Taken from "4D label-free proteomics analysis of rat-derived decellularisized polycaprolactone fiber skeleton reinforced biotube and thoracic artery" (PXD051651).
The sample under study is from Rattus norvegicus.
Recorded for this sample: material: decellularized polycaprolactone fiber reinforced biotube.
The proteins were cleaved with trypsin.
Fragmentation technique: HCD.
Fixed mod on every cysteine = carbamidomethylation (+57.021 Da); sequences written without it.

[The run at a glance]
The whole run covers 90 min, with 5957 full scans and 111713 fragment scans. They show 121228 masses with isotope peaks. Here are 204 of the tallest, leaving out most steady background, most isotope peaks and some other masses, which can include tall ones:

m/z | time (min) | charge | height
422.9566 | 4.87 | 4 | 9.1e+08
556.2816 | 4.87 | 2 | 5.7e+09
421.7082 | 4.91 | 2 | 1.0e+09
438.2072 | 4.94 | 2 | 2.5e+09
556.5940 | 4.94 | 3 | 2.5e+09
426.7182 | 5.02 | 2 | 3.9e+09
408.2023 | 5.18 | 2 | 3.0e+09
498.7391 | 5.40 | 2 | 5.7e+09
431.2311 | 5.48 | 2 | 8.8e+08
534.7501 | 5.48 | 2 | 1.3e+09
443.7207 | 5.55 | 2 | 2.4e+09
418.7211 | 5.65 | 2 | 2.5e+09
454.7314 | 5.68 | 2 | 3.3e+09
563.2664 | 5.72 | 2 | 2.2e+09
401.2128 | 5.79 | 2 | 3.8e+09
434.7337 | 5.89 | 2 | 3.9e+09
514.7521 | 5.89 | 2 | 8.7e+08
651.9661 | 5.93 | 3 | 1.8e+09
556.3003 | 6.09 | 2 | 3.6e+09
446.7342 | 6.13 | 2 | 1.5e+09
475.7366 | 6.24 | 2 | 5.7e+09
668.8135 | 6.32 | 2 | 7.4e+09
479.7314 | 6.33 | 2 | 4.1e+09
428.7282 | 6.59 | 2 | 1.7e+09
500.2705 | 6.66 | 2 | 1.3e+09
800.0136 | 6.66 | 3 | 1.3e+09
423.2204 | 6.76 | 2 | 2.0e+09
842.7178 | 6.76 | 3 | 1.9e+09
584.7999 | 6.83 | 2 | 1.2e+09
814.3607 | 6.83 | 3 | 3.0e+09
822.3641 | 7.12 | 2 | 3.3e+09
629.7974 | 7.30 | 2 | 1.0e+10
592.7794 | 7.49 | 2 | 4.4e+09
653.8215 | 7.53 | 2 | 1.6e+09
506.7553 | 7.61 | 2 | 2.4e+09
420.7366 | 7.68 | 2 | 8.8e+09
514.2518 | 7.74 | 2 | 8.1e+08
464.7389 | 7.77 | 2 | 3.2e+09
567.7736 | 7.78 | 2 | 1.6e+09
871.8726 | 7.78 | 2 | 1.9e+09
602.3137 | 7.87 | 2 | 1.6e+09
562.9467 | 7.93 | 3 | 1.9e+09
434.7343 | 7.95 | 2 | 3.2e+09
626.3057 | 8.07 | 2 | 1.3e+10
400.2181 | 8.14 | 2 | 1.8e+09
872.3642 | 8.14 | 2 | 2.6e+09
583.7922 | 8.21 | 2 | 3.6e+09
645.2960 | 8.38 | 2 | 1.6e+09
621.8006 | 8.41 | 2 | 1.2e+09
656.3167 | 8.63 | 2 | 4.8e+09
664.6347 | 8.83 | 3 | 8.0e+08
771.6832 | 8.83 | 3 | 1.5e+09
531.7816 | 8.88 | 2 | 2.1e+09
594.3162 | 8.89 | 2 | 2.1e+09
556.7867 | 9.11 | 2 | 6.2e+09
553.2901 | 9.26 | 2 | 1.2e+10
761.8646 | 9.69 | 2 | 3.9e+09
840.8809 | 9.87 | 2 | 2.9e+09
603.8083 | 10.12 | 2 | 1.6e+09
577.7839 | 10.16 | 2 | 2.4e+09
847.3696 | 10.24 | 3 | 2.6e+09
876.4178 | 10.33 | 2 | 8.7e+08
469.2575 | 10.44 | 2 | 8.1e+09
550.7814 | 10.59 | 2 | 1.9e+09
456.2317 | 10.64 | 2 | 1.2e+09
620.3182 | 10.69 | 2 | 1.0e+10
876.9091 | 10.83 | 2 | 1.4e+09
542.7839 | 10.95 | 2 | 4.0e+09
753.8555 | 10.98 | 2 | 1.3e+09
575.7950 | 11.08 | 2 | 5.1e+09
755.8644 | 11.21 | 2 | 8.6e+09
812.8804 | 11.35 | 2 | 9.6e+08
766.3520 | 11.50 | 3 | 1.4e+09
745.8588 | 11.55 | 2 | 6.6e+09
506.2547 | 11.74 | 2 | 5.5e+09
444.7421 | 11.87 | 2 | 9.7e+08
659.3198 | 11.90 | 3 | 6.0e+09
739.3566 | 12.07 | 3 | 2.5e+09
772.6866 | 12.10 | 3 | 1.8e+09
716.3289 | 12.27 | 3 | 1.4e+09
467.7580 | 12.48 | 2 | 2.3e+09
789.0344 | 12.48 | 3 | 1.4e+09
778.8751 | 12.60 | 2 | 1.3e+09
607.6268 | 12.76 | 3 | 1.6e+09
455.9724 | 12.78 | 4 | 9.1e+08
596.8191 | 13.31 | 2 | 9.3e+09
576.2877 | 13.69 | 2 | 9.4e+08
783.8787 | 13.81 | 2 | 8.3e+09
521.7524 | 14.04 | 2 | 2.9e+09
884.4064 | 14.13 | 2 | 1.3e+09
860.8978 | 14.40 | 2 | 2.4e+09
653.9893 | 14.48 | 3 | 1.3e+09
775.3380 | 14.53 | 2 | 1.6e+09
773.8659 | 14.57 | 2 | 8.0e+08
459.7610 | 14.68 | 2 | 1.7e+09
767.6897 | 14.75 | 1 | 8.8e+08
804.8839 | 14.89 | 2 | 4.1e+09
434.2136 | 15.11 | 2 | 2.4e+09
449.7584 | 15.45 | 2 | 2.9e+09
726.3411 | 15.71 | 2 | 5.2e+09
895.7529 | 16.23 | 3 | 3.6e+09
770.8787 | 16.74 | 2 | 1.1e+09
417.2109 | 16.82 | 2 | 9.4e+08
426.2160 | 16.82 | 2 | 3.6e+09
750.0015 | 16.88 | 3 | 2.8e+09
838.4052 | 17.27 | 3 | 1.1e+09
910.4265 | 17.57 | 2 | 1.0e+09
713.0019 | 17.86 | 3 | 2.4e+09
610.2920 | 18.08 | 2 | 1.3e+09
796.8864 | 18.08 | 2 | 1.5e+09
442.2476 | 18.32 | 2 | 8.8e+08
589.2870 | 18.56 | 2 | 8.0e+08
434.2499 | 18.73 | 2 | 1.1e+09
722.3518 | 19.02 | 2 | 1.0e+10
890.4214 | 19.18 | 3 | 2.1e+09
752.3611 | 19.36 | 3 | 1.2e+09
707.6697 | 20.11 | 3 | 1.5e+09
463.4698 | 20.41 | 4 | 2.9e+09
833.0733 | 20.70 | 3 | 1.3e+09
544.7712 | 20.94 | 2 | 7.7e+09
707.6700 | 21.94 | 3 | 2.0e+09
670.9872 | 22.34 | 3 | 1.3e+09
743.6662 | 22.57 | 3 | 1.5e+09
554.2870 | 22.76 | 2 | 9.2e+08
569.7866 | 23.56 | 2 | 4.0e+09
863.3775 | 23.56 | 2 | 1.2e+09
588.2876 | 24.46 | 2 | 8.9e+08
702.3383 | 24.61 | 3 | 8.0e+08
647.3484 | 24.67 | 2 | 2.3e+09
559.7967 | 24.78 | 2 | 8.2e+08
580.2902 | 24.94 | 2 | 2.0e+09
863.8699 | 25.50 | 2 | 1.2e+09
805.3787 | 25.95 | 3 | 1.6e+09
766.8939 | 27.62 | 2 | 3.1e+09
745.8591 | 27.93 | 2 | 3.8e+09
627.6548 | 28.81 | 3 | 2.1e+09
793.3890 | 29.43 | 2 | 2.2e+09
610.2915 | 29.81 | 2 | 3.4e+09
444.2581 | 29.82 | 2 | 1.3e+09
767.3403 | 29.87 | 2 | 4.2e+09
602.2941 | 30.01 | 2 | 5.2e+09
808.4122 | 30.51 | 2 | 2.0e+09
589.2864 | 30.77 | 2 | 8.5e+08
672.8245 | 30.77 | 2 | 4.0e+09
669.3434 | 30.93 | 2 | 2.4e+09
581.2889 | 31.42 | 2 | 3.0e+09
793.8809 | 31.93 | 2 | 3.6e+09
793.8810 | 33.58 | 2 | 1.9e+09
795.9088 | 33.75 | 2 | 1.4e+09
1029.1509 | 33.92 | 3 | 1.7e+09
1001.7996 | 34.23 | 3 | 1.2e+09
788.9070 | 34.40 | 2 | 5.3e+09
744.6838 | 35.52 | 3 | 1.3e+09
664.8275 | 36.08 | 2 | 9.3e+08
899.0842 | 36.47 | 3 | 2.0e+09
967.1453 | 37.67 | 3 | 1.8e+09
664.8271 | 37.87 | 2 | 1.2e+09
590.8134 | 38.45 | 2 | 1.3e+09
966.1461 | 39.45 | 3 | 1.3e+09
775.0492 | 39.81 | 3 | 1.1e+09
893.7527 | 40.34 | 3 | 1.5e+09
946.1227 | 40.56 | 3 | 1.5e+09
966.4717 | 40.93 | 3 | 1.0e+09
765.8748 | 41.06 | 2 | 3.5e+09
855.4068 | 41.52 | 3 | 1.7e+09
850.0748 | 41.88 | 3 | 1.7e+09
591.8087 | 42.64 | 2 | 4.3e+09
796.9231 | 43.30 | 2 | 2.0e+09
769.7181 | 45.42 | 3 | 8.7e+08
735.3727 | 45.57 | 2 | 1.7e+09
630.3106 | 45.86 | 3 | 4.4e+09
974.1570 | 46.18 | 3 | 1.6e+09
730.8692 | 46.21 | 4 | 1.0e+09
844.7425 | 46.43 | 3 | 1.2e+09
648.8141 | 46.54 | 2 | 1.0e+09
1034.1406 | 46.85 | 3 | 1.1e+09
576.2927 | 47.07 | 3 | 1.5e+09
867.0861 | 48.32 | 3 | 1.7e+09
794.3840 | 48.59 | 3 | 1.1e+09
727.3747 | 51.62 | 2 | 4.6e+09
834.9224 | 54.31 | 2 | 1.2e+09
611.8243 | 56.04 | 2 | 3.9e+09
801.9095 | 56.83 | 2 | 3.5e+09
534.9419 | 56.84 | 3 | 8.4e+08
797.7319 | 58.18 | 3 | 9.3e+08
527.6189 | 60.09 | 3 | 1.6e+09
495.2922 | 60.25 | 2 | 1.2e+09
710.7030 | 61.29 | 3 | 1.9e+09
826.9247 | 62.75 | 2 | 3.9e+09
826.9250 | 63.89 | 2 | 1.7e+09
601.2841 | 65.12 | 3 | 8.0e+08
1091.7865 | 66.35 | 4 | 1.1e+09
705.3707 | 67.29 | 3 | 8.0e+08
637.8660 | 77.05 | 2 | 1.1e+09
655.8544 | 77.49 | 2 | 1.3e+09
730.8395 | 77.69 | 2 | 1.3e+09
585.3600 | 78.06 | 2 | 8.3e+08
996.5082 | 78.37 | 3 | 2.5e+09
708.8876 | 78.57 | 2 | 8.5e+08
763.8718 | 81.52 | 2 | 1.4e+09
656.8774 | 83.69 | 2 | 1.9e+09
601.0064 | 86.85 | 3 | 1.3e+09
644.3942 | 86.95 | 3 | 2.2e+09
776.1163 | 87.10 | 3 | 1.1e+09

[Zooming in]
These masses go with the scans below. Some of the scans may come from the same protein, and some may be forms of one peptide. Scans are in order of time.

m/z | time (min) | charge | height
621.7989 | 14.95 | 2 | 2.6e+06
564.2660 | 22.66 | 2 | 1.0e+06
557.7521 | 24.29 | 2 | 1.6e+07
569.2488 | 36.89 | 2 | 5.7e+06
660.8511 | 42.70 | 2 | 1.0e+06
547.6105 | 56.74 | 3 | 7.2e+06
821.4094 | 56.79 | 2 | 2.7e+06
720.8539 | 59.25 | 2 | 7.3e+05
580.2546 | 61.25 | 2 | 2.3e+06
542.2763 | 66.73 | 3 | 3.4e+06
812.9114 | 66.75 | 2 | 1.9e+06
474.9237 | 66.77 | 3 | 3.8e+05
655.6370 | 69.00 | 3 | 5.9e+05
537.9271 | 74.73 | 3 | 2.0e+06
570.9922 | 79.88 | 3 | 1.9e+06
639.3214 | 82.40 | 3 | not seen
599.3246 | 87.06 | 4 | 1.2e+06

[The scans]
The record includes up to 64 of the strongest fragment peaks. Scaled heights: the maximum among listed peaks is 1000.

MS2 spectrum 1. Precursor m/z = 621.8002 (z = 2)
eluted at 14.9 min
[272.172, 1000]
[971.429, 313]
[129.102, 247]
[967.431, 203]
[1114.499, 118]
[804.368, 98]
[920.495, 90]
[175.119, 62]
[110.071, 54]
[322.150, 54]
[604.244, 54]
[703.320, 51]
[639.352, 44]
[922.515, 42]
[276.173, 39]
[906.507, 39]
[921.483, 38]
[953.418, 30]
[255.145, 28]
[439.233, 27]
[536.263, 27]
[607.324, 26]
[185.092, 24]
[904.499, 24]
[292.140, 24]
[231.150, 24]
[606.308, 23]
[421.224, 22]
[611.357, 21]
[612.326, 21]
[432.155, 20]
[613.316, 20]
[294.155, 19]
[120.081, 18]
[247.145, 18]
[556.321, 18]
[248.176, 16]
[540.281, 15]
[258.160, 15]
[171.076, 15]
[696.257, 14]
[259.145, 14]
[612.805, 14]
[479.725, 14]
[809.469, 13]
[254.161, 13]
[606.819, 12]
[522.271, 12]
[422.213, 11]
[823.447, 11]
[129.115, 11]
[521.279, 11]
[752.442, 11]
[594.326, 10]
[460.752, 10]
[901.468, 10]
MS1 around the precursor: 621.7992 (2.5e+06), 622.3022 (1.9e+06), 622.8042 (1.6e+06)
Suggested sequence: KFYTVGCDPR 0.99
Protein: Eosinophil cationic protein (Rnase3, P70709)
Peaks accounted for:
ion	m/z
imm F	120.081
imm R	129.115
y1	175.119
a2	248.176
y2-18	254.161
y2-17	255.145
b2-18	258.160
b2-17	259.145
y2	272.172
b2	276.173
b3-18	421.224
int VGCD	432.155
b3	439.233
b4-18	522.271
b4	540.281
a5	611.357
b5	639.352
y6	703.320
y7	804.368
b8-18	953.418
y8	967.431
b8	971.429
y9	1114.499

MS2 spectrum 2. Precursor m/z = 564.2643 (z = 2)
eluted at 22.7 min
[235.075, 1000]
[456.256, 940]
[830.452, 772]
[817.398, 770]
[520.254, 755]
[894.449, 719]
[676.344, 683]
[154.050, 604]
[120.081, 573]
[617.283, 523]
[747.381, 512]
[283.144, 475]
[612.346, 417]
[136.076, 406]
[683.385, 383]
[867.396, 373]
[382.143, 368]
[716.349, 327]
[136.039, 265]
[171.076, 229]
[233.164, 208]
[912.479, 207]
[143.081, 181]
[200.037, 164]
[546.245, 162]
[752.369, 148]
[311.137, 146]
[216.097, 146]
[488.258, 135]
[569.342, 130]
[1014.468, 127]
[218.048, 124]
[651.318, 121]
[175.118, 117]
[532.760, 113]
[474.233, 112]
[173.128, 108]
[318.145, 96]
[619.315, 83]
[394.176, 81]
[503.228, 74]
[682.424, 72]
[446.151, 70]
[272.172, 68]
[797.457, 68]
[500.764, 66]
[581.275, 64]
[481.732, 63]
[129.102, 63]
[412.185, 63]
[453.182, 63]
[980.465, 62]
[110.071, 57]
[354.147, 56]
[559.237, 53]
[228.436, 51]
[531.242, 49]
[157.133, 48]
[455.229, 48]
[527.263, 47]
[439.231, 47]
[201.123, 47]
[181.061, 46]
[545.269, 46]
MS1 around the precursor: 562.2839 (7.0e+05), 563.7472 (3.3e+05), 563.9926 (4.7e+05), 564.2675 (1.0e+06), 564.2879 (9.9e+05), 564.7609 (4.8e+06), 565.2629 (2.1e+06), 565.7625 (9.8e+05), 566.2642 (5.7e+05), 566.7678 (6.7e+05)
Suggested sequence: FYTVACNPR 0.90
Protein: a variant or close relative of Eosinophil cationic protein (Rnase3, P70709)
Peaks accounted for:
ion	m/z
imm F	120.081
imm Y	136.076
y1	175.118
y2	272.172
a2	283.144
b2	311.137
b3-18	394.176
b3	412.185
y8-18(2+)	481.732
y4	546.245
y5	617.283
y6	716.349
y7	817.398
y8	980.465
Further peaks fit a co-eluting peptide: SQDDIIPPSR/2 at m/z 564.29, with b2 216.097, b4 446.151, y4 456.256, b5 559.237, y5 569.342, y6 682.424, y8 912.479

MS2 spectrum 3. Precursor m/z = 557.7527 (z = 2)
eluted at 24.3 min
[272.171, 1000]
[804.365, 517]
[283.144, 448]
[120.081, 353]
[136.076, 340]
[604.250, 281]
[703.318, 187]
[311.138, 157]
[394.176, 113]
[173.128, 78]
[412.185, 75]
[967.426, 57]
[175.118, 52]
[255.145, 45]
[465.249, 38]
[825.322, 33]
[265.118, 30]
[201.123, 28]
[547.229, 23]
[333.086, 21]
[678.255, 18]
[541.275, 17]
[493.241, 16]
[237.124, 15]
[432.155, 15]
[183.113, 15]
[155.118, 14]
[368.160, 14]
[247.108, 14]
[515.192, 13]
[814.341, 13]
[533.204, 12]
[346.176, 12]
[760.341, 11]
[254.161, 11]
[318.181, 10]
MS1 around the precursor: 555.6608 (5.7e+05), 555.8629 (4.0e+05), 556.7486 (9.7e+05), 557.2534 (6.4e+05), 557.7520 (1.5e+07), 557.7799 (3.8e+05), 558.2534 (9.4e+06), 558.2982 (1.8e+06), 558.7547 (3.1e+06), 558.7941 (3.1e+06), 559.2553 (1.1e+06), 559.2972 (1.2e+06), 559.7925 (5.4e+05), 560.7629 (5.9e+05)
Against scan 1, this peptide measures about 128.10 Da lighter. The peaks in common include that scan's y1, y2, y6, y7 and y8. Moved by the same mass: that scan's b3 to 311.138 (b2 here), b4 to 412.185 (b3 here).
Suggested sequence: FYTVGCDPR 0.99
Protein: Eosinophil cationic protein (Rnase3, P70709)
Peaks accounted for:
ion	m/z
imm F	120.081
imm Y	136.076
int TV-28	173.128
y1	175.118
int TV-18	183.113
int TV	201.123
int YT-28	237.124
int YT-18	247.108
y2-18	254.161
y2-17	255.145
int YT	265.118
y2	272.171
a2	283.144
b2	311.138
int GCD	333.086
b3-18	394.176
b3	412.185
int VGCD	432.155
b4-18	493.241
y4	547.229
y5	604.250
y6	703.318
y7	804.365
b7-18	825.322
y8	967.426

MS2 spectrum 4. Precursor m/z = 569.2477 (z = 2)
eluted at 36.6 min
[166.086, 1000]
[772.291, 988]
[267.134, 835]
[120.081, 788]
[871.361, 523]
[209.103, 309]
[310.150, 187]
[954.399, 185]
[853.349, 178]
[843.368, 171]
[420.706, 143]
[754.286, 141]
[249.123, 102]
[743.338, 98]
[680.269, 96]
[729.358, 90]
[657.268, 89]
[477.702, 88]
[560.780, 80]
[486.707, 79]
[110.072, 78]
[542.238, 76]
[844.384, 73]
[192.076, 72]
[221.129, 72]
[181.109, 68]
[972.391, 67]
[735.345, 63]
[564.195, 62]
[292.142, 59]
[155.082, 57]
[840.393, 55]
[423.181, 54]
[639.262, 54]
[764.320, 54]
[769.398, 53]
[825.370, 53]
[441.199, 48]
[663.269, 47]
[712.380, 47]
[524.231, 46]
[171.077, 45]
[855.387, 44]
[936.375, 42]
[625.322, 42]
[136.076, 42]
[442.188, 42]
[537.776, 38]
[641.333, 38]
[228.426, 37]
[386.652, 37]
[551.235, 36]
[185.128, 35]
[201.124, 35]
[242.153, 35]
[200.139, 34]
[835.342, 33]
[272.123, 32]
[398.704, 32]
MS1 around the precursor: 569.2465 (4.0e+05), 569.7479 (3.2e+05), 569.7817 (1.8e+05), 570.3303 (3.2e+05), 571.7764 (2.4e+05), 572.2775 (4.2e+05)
Suggested sequence: AHTMTDDVTF 0.99
Protein: Clathrin heavy chain 1 (Cltc, P11442)
Peaks accounted for:
ion	m/z
imm H	110.072
imm F	120.081
y1	166.086
a2	181.109
int VT	201.124
b2	209.103
y2-18	249.123
y2	267.134
b3-18	292.142
b3	310.150
b7(2+)	386.652
b4-18	423.181
b9-18(2+)	477.702
b9(2+)	486.707
b5-18	524.231
b5	542.238
b6	657.268
b7-18	754.286
b7	772.291
a8	843.368
b8-18	853.349
b8	871.361
b9-18	954.399

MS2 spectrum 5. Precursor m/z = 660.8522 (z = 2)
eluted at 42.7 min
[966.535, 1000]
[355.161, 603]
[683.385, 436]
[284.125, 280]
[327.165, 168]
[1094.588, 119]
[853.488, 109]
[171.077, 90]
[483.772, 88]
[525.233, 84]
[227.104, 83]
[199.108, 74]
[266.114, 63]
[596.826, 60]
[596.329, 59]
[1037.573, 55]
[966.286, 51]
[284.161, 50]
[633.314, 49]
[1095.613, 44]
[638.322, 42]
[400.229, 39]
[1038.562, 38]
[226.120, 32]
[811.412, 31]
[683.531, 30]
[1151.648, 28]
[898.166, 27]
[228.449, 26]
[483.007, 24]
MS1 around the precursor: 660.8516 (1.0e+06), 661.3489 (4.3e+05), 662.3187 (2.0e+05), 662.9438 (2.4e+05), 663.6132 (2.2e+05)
Suggested sequence: no peptide assigned

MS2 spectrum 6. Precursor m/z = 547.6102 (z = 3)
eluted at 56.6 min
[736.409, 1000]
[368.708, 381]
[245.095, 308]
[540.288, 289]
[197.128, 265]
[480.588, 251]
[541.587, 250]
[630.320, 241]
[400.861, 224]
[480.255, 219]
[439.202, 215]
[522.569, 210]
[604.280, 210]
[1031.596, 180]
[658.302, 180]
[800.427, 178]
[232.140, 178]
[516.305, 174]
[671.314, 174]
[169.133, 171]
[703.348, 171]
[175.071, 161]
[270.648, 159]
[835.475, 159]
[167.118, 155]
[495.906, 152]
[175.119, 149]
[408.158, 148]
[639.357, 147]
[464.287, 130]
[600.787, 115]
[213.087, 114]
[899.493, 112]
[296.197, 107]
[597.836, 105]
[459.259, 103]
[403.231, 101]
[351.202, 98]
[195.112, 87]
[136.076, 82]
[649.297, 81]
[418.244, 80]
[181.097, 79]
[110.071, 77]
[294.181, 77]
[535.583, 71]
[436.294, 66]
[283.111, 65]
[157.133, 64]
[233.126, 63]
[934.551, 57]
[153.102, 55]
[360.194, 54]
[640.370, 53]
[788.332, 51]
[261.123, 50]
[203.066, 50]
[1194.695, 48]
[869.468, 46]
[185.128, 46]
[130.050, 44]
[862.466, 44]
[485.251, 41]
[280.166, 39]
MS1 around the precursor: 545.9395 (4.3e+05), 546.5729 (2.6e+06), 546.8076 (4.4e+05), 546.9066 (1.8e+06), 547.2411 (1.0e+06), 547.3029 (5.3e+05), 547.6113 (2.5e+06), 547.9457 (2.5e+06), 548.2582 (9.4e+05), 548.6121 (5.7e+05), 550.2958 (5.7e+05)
Suggested sequence: DSPM[Oxidation]YPVVPVHLDR 0.99
Protein: Eosinophil cationic protein (Rnase3, P70709)
Peaks accounted for:
ion	m/z
imm H	110.071
imm Y	136.076
a2	175.071
y1	175.119
b2	203.066
y4(2+)	270.648
int PVV	296.197
y6-17(2+)	360.194
y6(2+)	368.708
y3	403.231
int PM[Oxidation]Y	408.158
y7(2+)	418.244
y8-17(2+)	459.259
y12(3+)	480.255
y12(3+) isotope	480.588
y9(2+)	516.305
y4	540.288
y10(2+)	597.836
int PM[Oxidation]YPV	604.280
y5	639.357
int PM[Oxidation]YPVV	703.348
y6	736.409
b7-18	788.332
y7	835.475
y8	934.551
y9	1031.596

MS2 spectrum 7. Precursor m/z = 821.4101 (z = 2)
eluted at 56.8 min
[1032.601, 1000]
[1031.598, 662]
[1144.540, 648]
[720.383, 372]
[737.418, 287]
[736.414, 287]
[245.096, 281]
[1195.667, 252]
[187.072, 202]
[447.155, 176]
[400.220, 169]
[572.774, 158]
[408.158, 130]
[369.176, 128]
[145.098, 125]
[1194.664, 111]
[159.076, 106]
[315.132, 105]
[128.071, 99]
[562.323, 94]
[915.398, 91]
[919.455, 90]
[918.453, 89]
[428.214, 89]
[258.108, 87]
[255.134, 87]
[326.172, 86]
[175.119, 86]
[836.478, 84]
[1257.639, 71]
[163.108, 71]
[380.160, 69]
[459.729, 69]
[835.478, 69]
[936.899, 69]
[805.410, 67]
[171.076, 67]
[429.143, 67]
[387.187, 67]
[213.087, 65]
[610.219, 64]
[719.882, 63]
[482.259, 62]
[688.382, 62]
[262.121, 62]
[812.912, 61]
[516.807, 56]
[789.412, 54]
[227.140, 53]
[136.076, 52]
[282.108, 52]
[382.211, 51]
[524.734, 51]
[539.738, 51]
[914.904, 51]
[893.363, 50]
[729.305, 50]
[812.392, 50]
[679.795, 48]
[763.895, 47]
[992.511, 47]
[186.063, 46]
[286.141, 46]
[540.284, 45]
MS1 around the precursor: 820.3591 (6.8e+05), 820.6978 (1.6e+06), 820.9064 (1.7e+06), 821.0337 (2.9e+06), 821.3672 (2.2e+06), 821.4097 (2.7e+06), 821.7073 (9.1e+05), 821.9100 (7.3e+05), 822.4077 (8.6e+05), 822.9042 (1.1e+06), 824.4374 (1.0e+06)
Suggested sequence: DSPM[Oxidation]YPVVPVHLDR picked at isotope +1 0.95
Protein: Eosinophil cationic protein (Rnase3, P70709)
Peaks accounted for:
ion	m/z
imm Y	136.076
y1	175.119
b3-18	282.108
int PM[Oxidation]Y	408.158
b4-18	429.143
b4	447.155
y4	540.284
b5	610.219
y12(2+)	719.882
y12(2+) isotope	720.383
y6	736.414
y6 isotope	737.418
precursor-17(2+)	812.392
y7	835.478
y7 isotope	836.478
y9	1031.598
y9 isotope	1032.601
y10	1194.664
y10 isotope	1195.667

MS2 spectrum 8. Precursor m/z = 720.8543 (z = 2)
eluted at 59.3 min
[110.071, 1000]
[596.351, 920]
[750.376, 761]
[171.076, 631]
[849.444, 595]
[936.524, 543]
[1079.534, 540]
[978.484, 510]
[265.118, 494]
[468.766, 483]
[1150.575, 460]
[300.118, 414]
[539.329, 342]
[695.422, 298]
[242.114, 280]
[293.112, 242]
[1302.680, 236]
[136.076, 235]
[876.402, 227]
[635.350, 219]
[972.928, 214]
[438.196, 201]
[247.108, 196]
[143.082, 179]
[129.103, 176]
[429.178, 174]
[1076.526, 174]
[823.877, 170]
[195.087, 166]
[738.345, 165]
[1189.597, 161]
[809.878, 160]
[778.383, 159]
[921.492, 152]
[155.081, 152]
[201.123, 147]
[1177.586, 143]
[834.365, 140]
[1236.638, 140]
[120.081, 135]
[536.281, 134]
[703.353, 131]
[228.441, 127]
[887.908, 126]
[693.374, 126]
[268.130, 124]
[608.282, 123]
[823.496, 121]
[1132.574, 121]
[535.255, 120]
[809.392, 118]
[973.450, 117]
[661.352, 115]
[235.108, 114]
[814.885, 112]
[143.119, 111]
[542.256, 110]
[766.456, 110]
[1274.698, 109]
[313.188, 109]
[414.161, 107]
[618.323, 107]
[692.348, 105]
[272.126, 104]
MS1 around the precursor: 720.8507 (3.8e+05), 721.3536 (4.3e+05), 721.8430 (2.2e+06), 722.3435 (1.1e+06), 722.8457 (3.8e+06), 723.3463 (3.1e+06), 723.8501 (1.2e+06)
Suggested sequence: none found

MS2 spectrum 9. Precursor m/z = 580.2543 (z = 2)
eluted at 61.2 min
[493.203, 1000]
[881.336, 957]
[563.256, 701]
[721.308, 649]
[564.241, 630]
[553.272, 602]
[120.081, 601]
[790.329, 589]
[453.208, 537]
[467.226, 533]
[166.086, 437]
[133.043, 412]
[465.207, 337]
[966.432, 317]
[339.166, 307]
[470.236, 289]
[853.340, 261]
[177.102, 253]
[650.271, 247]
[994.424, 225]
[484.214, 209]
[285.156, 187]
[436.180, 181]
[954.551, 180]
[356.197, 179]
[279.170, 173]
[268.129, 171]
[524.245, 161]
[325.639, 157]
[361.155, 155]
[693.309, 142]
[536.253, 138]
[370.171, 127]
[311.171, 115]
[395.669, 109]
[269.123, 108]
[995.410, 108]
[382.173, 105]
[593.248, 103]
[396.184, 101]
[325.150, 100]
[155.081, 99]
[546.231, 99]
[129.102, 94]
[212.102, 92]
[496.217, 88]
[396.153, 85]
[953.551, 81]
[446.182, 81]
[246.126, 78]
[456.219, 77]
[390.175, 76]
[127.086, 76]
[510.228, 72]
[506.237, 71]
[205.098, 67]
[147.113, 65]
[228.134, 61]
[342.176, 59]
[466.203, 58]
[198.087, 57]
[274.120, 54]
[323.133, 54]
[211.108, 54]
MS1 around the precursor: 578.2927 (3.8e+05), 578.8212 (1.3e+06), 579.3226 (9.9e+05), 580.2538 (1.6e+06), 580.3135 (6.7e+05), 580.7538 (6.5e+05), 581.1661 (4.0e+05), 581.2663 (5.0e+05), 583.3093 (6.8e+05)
Suggested sequence: RECFGACLF 0.99
Protein: Clathrin heavy chain 1 (Cltc, P11442)
Peaks accounted for:
ion	m/z
imm F	120.081
imm C(cam)	133.043
y1	166.086
b2-17	269.123
y2	279.170
b5(2+)	325.639
b6(2+)	361.155
b3	446.182
b4	593.248
b5	650.271
a6	693.309
b6	721.308
a7	853.340
b7	881.336
a8	966.432
b8	994.424

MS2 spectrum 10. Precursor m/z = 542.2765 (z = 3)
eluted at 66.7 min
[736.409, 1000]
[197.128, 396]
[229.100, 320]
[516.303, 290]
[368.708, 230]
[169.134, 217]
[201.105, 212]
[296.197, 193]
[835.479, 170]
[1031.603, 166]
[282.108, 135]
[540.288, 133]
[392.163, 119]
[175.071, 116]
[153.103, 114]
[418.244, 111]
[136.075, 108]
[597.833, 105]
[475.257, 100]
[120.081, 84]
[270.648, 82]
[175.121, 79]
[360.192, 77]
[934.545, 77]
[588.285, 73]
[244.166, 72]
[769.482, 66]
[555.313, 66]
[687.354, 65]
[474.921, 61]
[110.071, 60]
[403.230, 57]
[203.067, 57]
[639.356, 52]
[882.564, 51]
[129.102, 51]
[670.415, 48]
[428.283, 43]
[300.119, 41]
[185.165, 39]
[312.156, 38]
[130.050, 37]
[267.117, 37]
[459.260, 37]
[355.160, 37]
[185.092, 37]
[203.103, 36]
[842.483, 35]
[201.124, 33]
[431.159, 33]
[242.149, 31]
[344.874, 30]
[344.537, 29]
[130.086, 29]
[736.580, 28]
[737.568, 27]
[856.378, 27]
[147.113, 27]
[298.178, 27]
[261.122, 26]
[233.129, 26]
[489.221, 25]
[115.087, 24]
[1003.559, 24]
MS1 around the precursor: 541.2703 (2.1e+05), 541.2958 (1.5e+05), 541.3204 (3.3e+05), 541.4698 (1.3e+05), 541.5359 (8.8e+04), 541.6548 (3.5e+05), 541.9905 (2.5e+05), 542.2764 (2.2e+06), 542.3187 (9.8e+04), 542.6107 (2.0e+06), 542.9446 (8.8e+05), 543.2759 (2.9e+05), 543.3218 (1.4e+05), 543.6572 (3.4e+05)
Against scan 6, the neutral mass is about 16.00 Da lighter. Recurring here: scan 6's y6, y6(2+), y7, y7(2+), y8, y9, y9(2+) and y10(2+). Moved by the same mass, divided by the ion's charge: that scan's y12(3+) to 474.921.
Suggested sequence: DSPMYPVVPVHLDR 0.99
Protein: Eosinophil cationic protein (Rnase3, P70709)
Peaks accounted for:
ion	m/z
imm H	110.071
imm Y	136.075
int PV-28	169.134
a2	175.071
y1	175.121
int SP	185.092
int PV	197.128
int PM-28	201.105
b2	203.067
int PM	229.100
int YP-28	233.129
int YP	261.122
y4(2+)	270.648
b3-18	282.108
int PVV	296.197
b3	300.119
y6-17(2+)	360.192
y6(2+)	368.708
int PMY	392.163
y3	403.230
y7(2+)	418.244
b4	431.159
y8-17(2+)	459.260
y12(3+)	474.921
y12(3+) isotope	475.257
y9(2+)	516.303
y4	540.288
int PMYPV	588.285
y10(2+)	597.833
y5	639.356
int PMYPVV	687.354
y6	736.409
y7	835.479
y8	934.545
y9	1031.603

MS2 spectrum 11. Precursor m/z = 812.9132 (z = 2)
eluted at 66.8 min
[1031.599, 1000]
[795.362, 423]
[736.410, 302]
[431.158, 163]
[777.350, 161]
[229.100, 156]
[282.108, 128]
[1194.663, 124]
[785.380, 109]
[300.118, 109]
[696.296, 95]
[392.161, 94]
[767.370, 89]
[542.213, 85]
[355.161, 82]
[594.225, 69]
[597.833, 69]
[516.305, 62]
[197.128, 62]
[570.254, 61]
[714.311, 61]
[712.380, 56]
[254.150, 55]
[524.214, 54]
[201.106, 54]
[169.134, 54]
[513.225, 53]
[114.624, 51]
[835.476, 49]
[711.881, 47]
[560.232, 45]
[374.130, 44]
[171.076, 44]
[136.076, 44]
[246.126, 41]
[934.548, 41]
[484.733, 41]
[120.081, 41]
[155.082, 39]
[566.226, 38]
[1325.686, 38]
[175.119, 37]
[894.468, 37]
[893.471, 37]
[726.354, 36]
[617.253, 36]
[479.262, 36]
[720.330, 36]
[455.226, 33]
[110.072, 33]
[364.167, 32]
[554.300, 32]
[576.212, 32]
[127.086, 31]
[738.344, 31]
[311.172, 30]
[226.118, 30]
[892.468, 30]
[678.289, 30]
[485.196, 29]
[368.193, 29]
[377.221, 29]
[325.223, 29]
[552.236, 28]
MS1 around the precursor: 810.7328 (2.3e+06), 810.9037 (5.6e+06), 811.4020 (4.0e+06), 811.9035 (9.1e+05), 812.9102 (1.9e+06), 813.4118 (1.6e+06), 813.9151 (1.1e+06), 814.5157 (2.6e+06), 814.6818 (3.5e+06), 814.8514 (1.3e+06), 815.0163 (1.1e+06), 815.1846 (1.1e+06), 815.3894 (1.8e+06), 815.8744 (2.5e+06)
Same neutral mass as scan 10, at another charge and at about the same time. The peaks in common include that scan's b4, y1, y6, y7, y8, y9, y9(2+) and y10(2+).
Suggested sequence: DSPMYPVVPVHLDR 0.99
Protein: Eosinophil cationic protein (Rnase3, P70709)
Peaks accounted for:
ion	m/z
imm H	110.072
imm Y	136.076
int PV-28	169.134
y1	175.119
int PV	197.128
int PM-28	201.106
int PM	229.100
b3-18	282.108
b3	300.118
int PMY	392.161
b4	431.158
y9(2+)	516.305
a5	566.226
b5-18	576.212
b5	594.225
y10(2+)	597.833
y12(2+)	711.881
y12(2+) isotope	712.380
y6	736.410
y7	835.476
y8	934.548
y9	1031.599
y10	1194.663

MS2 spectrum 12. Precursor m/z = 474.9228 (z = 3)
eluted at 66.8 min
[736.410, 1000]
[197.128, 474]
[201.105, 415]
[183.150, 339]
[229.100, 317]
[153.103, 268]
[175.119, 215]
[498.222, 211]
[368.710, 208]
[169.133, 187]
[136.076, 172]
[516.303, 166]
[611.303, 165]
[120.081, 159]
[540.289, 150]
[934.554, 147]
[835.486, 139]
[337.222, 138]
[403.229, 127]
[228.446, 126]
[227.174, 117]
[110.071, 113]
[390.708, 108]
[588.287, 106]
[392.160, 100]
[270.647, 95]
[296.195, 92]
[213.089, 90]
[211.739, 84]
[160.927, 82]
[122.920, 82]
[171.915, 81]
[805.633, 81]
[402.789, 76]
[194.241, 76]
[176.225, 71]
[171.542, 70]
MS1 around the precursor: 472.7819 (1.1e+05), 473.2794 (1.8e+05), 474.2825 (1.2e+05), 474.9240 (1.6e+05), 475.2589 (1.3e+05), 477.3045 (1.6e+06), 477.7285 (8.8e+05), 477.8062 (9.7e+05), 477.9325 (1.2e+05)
Compared with scan 10, the neutral mass is about 202.06 Da lighter. The peaks in common include that scan's y3, y4, y4(2+), y6, y6(2+), y7, y8 and y9(2+). Moved by the same mass: that scan's b4 to 229.100 (b2 here).
Suggested sequence: PMYPVVPVHLDR 0.99
Protein: Eosinophil cationic protein (Rnase3, P70709)
Peaks accounted for:
ion	m/z
imm H	110.071
imm Y	136.076
int PV-28	169.133
y1	175.119
int PV	197.128
a2	201.105
b2	229.100
y4(2+)	270.647
int PVV	296.195
y6(2+)	368.710
b3	392.160
y3	403.229
y9(2+)	516.303
y4	540.289
b5	588.287
y6	736.410
y7	835.486
y8	934.554

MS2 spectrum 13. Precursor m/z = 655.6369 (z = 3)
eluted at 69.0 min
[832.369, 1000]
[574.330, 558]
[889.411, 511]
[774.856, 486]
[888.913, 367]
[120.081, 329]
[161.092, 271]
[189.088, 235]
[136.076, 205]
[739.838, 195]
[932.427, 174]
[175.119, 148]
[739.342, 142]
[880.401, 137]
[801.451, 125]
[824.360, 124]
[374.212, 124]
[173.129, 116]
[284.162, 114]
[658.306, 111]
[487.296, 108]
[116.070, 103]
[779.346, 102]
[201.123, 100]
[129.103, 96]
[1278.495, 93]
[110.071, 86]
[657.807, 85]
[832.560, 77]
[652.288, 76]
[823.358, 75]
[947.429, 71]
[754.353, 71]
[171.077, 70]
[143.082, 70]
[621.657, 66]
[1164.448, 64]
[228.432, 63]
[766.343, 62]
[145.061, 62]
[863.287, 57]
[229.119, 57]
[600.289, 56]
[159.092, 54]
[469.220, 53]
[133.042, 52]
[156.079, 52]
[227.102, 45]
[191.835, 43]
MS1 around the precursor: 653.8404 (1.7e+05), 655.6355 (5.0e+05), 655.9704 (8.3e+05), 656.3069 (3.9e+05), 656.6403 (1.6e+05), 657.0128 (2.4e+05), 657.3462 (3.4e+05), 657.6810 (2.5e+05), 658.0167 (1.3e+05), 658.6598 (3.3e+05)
Suggested sequence: TSIDAYDNFDNISLAQR and a sodium ion in place of a proton (+21.982 Da), position not fixed by the fragments 0.90
Protein: Clathrin heavy chain 1 (Cltc, P11442)
Peaks accounted for:
ion	m/z
imm F	120.081
imm Y	136.076
a2	161.092
b2-18	171.077
int SI-28	173.129
y1	175.119
b2	189.088
int SI	201.123
int ID	229.119
b3-18	284.162
y3	374.212
y4	487.296
y5	574.330
y10(2+)	600.289
y11(2+)	657.807
y11(2+) isotope	658.306
y12(2+)	739.342
y12(2+) isotope	739.838
y13-17(2+)	766.343
y13(2+)	774.856
y7	801.451
y14-18(2+)	823.358
y14(2+)	832.369
y15-17(2+)	880.401
y15(2+)	888.913
y15(2+) isotope	889.411
y16(2+)	932.427
b10	1164.448
b11	1278.495

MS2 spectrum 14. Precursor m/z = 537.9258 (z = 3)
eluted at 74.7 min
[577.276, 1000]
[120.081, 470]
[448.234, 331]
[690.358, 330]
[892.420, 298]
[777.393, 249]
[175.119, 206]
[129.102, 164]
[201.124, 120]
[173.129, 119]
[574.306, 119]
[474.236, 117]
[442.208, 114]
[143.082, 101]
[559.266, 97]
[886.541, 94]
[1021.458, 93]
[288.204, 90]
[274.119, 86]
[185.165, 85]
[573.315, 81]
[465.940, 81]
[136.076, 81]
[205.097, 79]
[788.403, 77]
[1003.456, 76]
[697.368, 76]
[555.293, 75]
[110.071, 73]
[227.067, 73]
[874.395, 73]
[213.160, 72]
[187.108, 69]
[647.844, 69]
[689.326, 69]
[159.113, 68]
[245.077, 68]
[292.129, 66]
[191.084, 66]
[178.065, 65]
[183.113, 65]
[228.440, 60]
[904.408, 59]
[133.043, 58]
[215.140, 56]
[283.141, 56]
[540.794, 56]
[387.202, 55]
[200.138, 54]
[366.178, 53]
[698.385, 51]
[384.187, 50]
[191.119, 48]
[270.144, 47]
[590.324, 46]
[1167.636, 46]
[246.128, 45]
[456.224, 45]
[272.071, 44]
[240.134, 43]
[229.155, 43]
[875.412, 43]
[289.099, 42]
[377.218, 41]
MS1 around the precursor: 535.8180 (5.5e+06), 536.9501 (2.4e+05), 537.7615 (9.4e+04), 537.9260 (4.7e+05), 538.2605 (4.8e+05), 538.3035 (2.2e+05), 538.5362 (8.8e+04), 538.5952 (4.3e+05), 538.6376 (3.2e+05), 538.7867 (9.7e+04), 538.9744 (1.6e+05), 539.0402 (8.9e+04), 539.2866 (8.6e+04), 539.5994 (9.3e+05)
Suggested sequence: FGSLSVEDSLECLR 0.99
Protein: Clathrin heavy chain 1 (Cltc, P11442)
Peaks accounted for:
ion	m/z
imm F	120.081
imm C(cam)	133.043
int SV-28	159.113
int SL-28	173.129
y1	175.119
int SL-18	183.113
int SV	187.108
int SL	201.124
b2	205.097
int ED-18	227.067
int ED	245.077
b3-18	274.119
y2	288.204
b3	292.129
b4-18	387.202
y3	448.234
b5-18	474.236
y4-18	559.266
y4	577.276
y5	690.358
y6	777.393
y7	892.420
b9-18	904.408
y8-18	1003.456
y8	1021.458

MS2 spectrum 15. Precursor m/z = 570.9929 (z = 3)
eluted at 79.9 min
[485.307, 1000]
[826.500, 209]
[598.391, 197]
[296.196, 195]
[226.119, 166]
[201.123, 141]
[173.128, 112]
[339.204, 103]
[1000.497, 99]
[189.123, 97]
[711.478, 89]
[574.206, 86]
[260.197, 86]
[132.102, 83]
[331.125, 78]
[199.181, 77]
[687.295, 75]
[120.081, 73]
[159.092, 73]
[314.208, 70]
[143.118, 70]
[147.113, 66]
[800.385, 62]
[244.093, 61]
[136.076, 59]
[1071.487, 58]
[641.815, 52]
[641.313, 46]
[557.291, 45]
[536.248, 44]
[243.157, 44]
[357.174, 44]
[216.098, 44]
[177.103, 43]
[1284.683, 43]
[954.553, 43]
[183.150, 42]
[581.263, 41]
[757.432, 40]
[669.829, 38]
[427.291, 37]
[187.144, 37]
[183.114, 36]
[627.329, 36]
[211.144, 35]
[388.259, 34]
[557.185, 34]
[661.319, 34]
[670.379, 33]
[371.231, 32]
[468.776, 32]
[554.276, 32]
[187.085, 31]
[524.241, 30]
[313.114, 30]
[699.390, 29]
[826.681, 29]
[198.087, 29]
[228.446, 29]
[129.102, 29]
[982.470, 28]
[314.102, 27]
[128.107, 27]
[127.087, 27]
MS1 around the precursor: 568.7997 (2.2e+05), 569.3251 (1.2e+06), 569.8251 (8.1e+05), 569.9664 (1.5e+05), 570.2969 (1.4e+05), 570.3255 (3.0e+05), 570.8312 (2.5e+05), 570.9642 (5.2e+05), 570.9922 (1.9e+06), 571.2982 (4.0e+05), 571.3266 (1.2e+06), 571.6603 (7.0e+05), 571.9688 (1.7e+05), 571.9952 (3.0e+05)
Suggested sequence: VTILN[Deamidated]GASQDLIPQLK 0.95
Protein: Catechol O-methyltransferase (Comt, P22734)
Peaks accounted for:
ion	m/z
y1-18	129.102
y1	147.113
a2	173.128
b2-18	183.114
int IP-28	183.150
int SQ-18	198.087
b2	201.123
int IP	211.144
int SQ	216.098
int PQ	226.119
y4(2+)	243.157
int QD	244.093
y2	260.197
b3-18	296.196
int SQD-18	313.114
b3	314.208
int SQD	331.125
int IPQ	339.204
int QDL	357.174
y3-17	371.231
y3	388.259
b4	427.291
y8-18(2+)	468.776
y4	485.307
y5	598.391
b7	670.379
y13(2+)	699.390
y6	711.478
y7	826.500
y8	954.553
b10-18	982.470
b10	1000.497
y12	1284.683

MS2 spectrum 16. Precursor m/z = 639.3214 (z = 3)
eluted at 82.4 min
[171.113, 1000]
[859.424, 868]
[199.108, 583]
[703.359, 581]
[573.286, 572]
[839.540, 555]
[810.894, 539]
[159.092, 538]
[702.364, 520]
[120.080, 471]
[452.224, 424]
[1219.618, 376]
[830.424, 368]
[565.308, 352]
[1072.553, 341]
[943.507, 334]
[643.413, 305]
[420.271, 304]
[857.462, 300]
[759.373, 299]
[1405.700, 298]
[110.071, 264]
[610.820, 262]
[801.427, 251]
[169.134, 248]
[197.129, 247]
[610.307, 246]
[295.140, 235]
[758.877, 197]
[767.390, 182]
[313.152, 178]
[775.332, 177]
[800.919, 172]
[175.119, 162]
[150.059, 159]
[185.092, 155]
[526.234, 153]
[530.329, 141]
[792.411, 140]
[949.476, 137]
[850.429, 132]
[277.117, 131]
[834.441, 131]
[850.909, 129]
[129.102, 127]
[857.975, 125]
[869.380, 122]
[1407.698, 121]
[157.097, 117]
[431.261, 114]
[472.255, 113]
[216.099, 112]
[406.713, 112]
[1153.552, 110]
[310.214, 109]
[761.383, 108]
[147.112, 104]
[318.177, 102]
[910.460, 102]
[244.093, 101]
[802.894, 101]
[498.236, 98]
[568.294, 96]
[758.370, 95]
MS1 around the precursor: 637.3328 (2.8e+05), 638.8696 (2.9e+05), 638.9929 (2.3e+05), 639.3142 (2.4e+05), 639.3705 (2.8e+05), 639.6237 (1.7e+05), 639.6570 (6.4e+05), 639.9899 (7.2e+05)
Suggested sequence: PTPSQWFEIQHIYNR 0.99
Protein: Eosinophil cationic protein (Rnase3, P70709)
Peaks accounted for:
ion	m/z
imm H	110.071
imm F	120.080
int PS-28	157.097
imm W	159.092
a2	171.113
y1	175.119
int PS	185.092
b2	199.108
int SQ	216.099
int FE	277.117
int PSQ-18	295.140
int PSQ	313.152
y3	452.224
y7(2+)	472.255
y4	565.308
y13(3+)	573.286
y9(2+)	610.307
y5	702.364
y10(2+)	703.359
y11-18(2+)	758.370
y11-17(2+)	758.877
y11-17(2+) isotope	759.373
y11(2+)	767.390
y12(2+)	810.894
y6	830.424
y13-18(2+)	850.429
y13-17(2+)	850.909
y13(2+)	859.424
y7	943.507
y8	1072.553
y9	1219.618
y10	1405.700

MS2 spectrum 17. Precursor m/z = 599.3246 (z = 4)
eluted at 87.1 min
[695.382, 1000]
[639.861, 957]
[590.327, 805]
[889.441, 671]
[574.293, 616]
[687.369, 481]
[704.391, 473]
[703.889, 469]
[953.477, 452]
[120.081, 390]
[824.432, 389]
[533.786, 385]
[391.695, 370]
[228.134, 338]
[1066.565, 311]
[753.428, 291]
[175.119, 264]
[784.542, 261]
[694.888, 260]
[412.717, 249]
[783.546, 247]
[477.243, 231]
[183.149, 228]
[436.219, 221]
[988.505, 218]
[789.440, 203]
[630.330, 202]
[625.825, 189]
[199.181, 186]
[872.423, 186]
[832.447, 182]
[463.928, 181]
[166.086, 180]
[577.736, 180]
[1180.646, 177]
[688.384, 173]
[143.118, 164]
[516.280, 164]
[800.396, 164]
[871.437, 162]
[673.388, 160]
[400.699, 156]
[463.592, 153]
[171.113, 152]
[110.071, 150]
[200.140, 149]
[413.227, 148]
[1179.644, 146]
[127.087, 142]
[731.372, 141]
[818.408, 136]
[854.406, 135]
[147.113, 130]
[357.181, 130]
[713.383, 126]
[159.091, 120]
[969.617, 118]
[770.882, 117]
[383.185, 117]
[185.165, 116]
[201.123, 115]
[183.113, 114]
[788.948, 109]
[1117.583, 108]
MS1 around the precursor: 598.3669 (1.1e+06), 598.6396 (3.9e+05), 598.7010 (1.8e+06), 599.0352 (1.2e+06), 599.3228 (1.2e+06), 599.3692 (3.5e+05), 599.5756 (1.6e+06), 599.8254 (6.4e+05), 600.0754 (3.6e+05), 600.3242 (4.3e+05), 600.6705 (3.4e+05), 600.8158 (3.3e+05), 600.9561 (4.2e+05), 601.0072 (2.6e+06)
Suggested sequence: [Delta:H(2)C(2)]-KFDVNTSAVQVLIEHIGNLDR 0.55
Protein: Clathrin heavy chain 1 (Cltc, P11442), if the peptide is right
Peaks accounted for:
ion	m/z
imm H	110.071
imm F	120.081
int AV-28	143.118
int AV	171.113
y1	175.119
int VQ-28	200.140
int VQ	228.134
b6-18(2+)	357.181
b7-18(2+)	400.699
y7(2+)	412.717
b8-18(2+)	436.219
y8(2+)	477.243
b4	516.280
y9(2+)	533.786
y5	574.293
y10(2+)	590.327
b5	630.330
y11(2+)	639.861
y6	687.369
y12-18(2+)	694.888
y12-17(2+)	695.382
y12(2+)	703.889
y12(2+) isotope	704.391
b6	731.372
y13(2+)	753.428
y14(2+)	788.948
b7-18	800.396
b7	818.408
y7	824.432
y15(2+)	832.447
b8-18	871.437
b8-17	872.423
b8	889.441
y8	953.477
b9	988.505
y9	1066.565
y10	1179.644
y10 isotope	1180.646

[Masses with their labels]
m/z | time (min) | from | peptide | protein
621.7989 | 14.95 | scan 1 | KFYTVGCDPR | Rnase3
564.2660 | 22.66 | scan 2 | FYTVACNPR | a variant or close relative of Rnase3
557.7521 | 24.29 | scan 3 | FYTVGCDPR | Rnase3
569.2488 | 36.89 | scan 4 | AHTMTDDVTF | Cltc
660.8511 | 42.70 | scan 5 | no label | -
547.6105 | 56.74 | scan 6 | DSPM[Oxidation]YPVVPVHLDR | Rnase3
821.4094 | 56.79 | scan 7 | DSPM[Oxidation]YPVVPVHLDR picked at isotope +1 | Rnase3
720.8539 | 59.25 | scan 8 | no label | -
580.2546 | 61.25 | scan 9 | RECFGACLF | Cltc
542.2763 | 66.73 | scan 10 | DSPMYPVVPVHLDR | Rnase3
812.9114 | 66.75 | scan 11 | DSPMYPVVPVHLDR | Rnase3
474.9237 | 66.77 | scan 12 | PMYPVVPVHLDR | Rnase3
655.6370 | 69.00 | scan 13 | TSIDAYDNFDNISLAQR with a sodium ion in place of a proton (+21.982 Da); the site is not settled | Cltc
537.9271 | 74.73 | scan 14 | FGSLSVEDSLECLR | Cltc
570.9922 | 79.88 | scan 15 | VTILN[Deamidated]GASQDLIPQLK | Comt
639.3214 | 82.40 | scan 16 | PTPSQWFEIQHIYNR | Rnase3
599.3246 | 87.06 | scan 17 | [Delta:H(2)C(2)]-KFDVNTSAVQVLIEHIGNLDR (uncertain) | Cltc, if the peptide is right

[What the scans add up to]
- Scans 1, 2, 3, 6, 7, 10, 11, 12 and 16: 6 peptides of Eosinophil cationic protein (Rnase3, P70709) or of its close relatives.
- Scans 4, 9, 13 and 14: 4 peptides of Clathrin heavy chain 1 (Cltc, P11442). These scans cover residues 101-110, 655-668, 1482-1498 and 1563-1571 of its 1675 residues. Scan 17 may belong here too.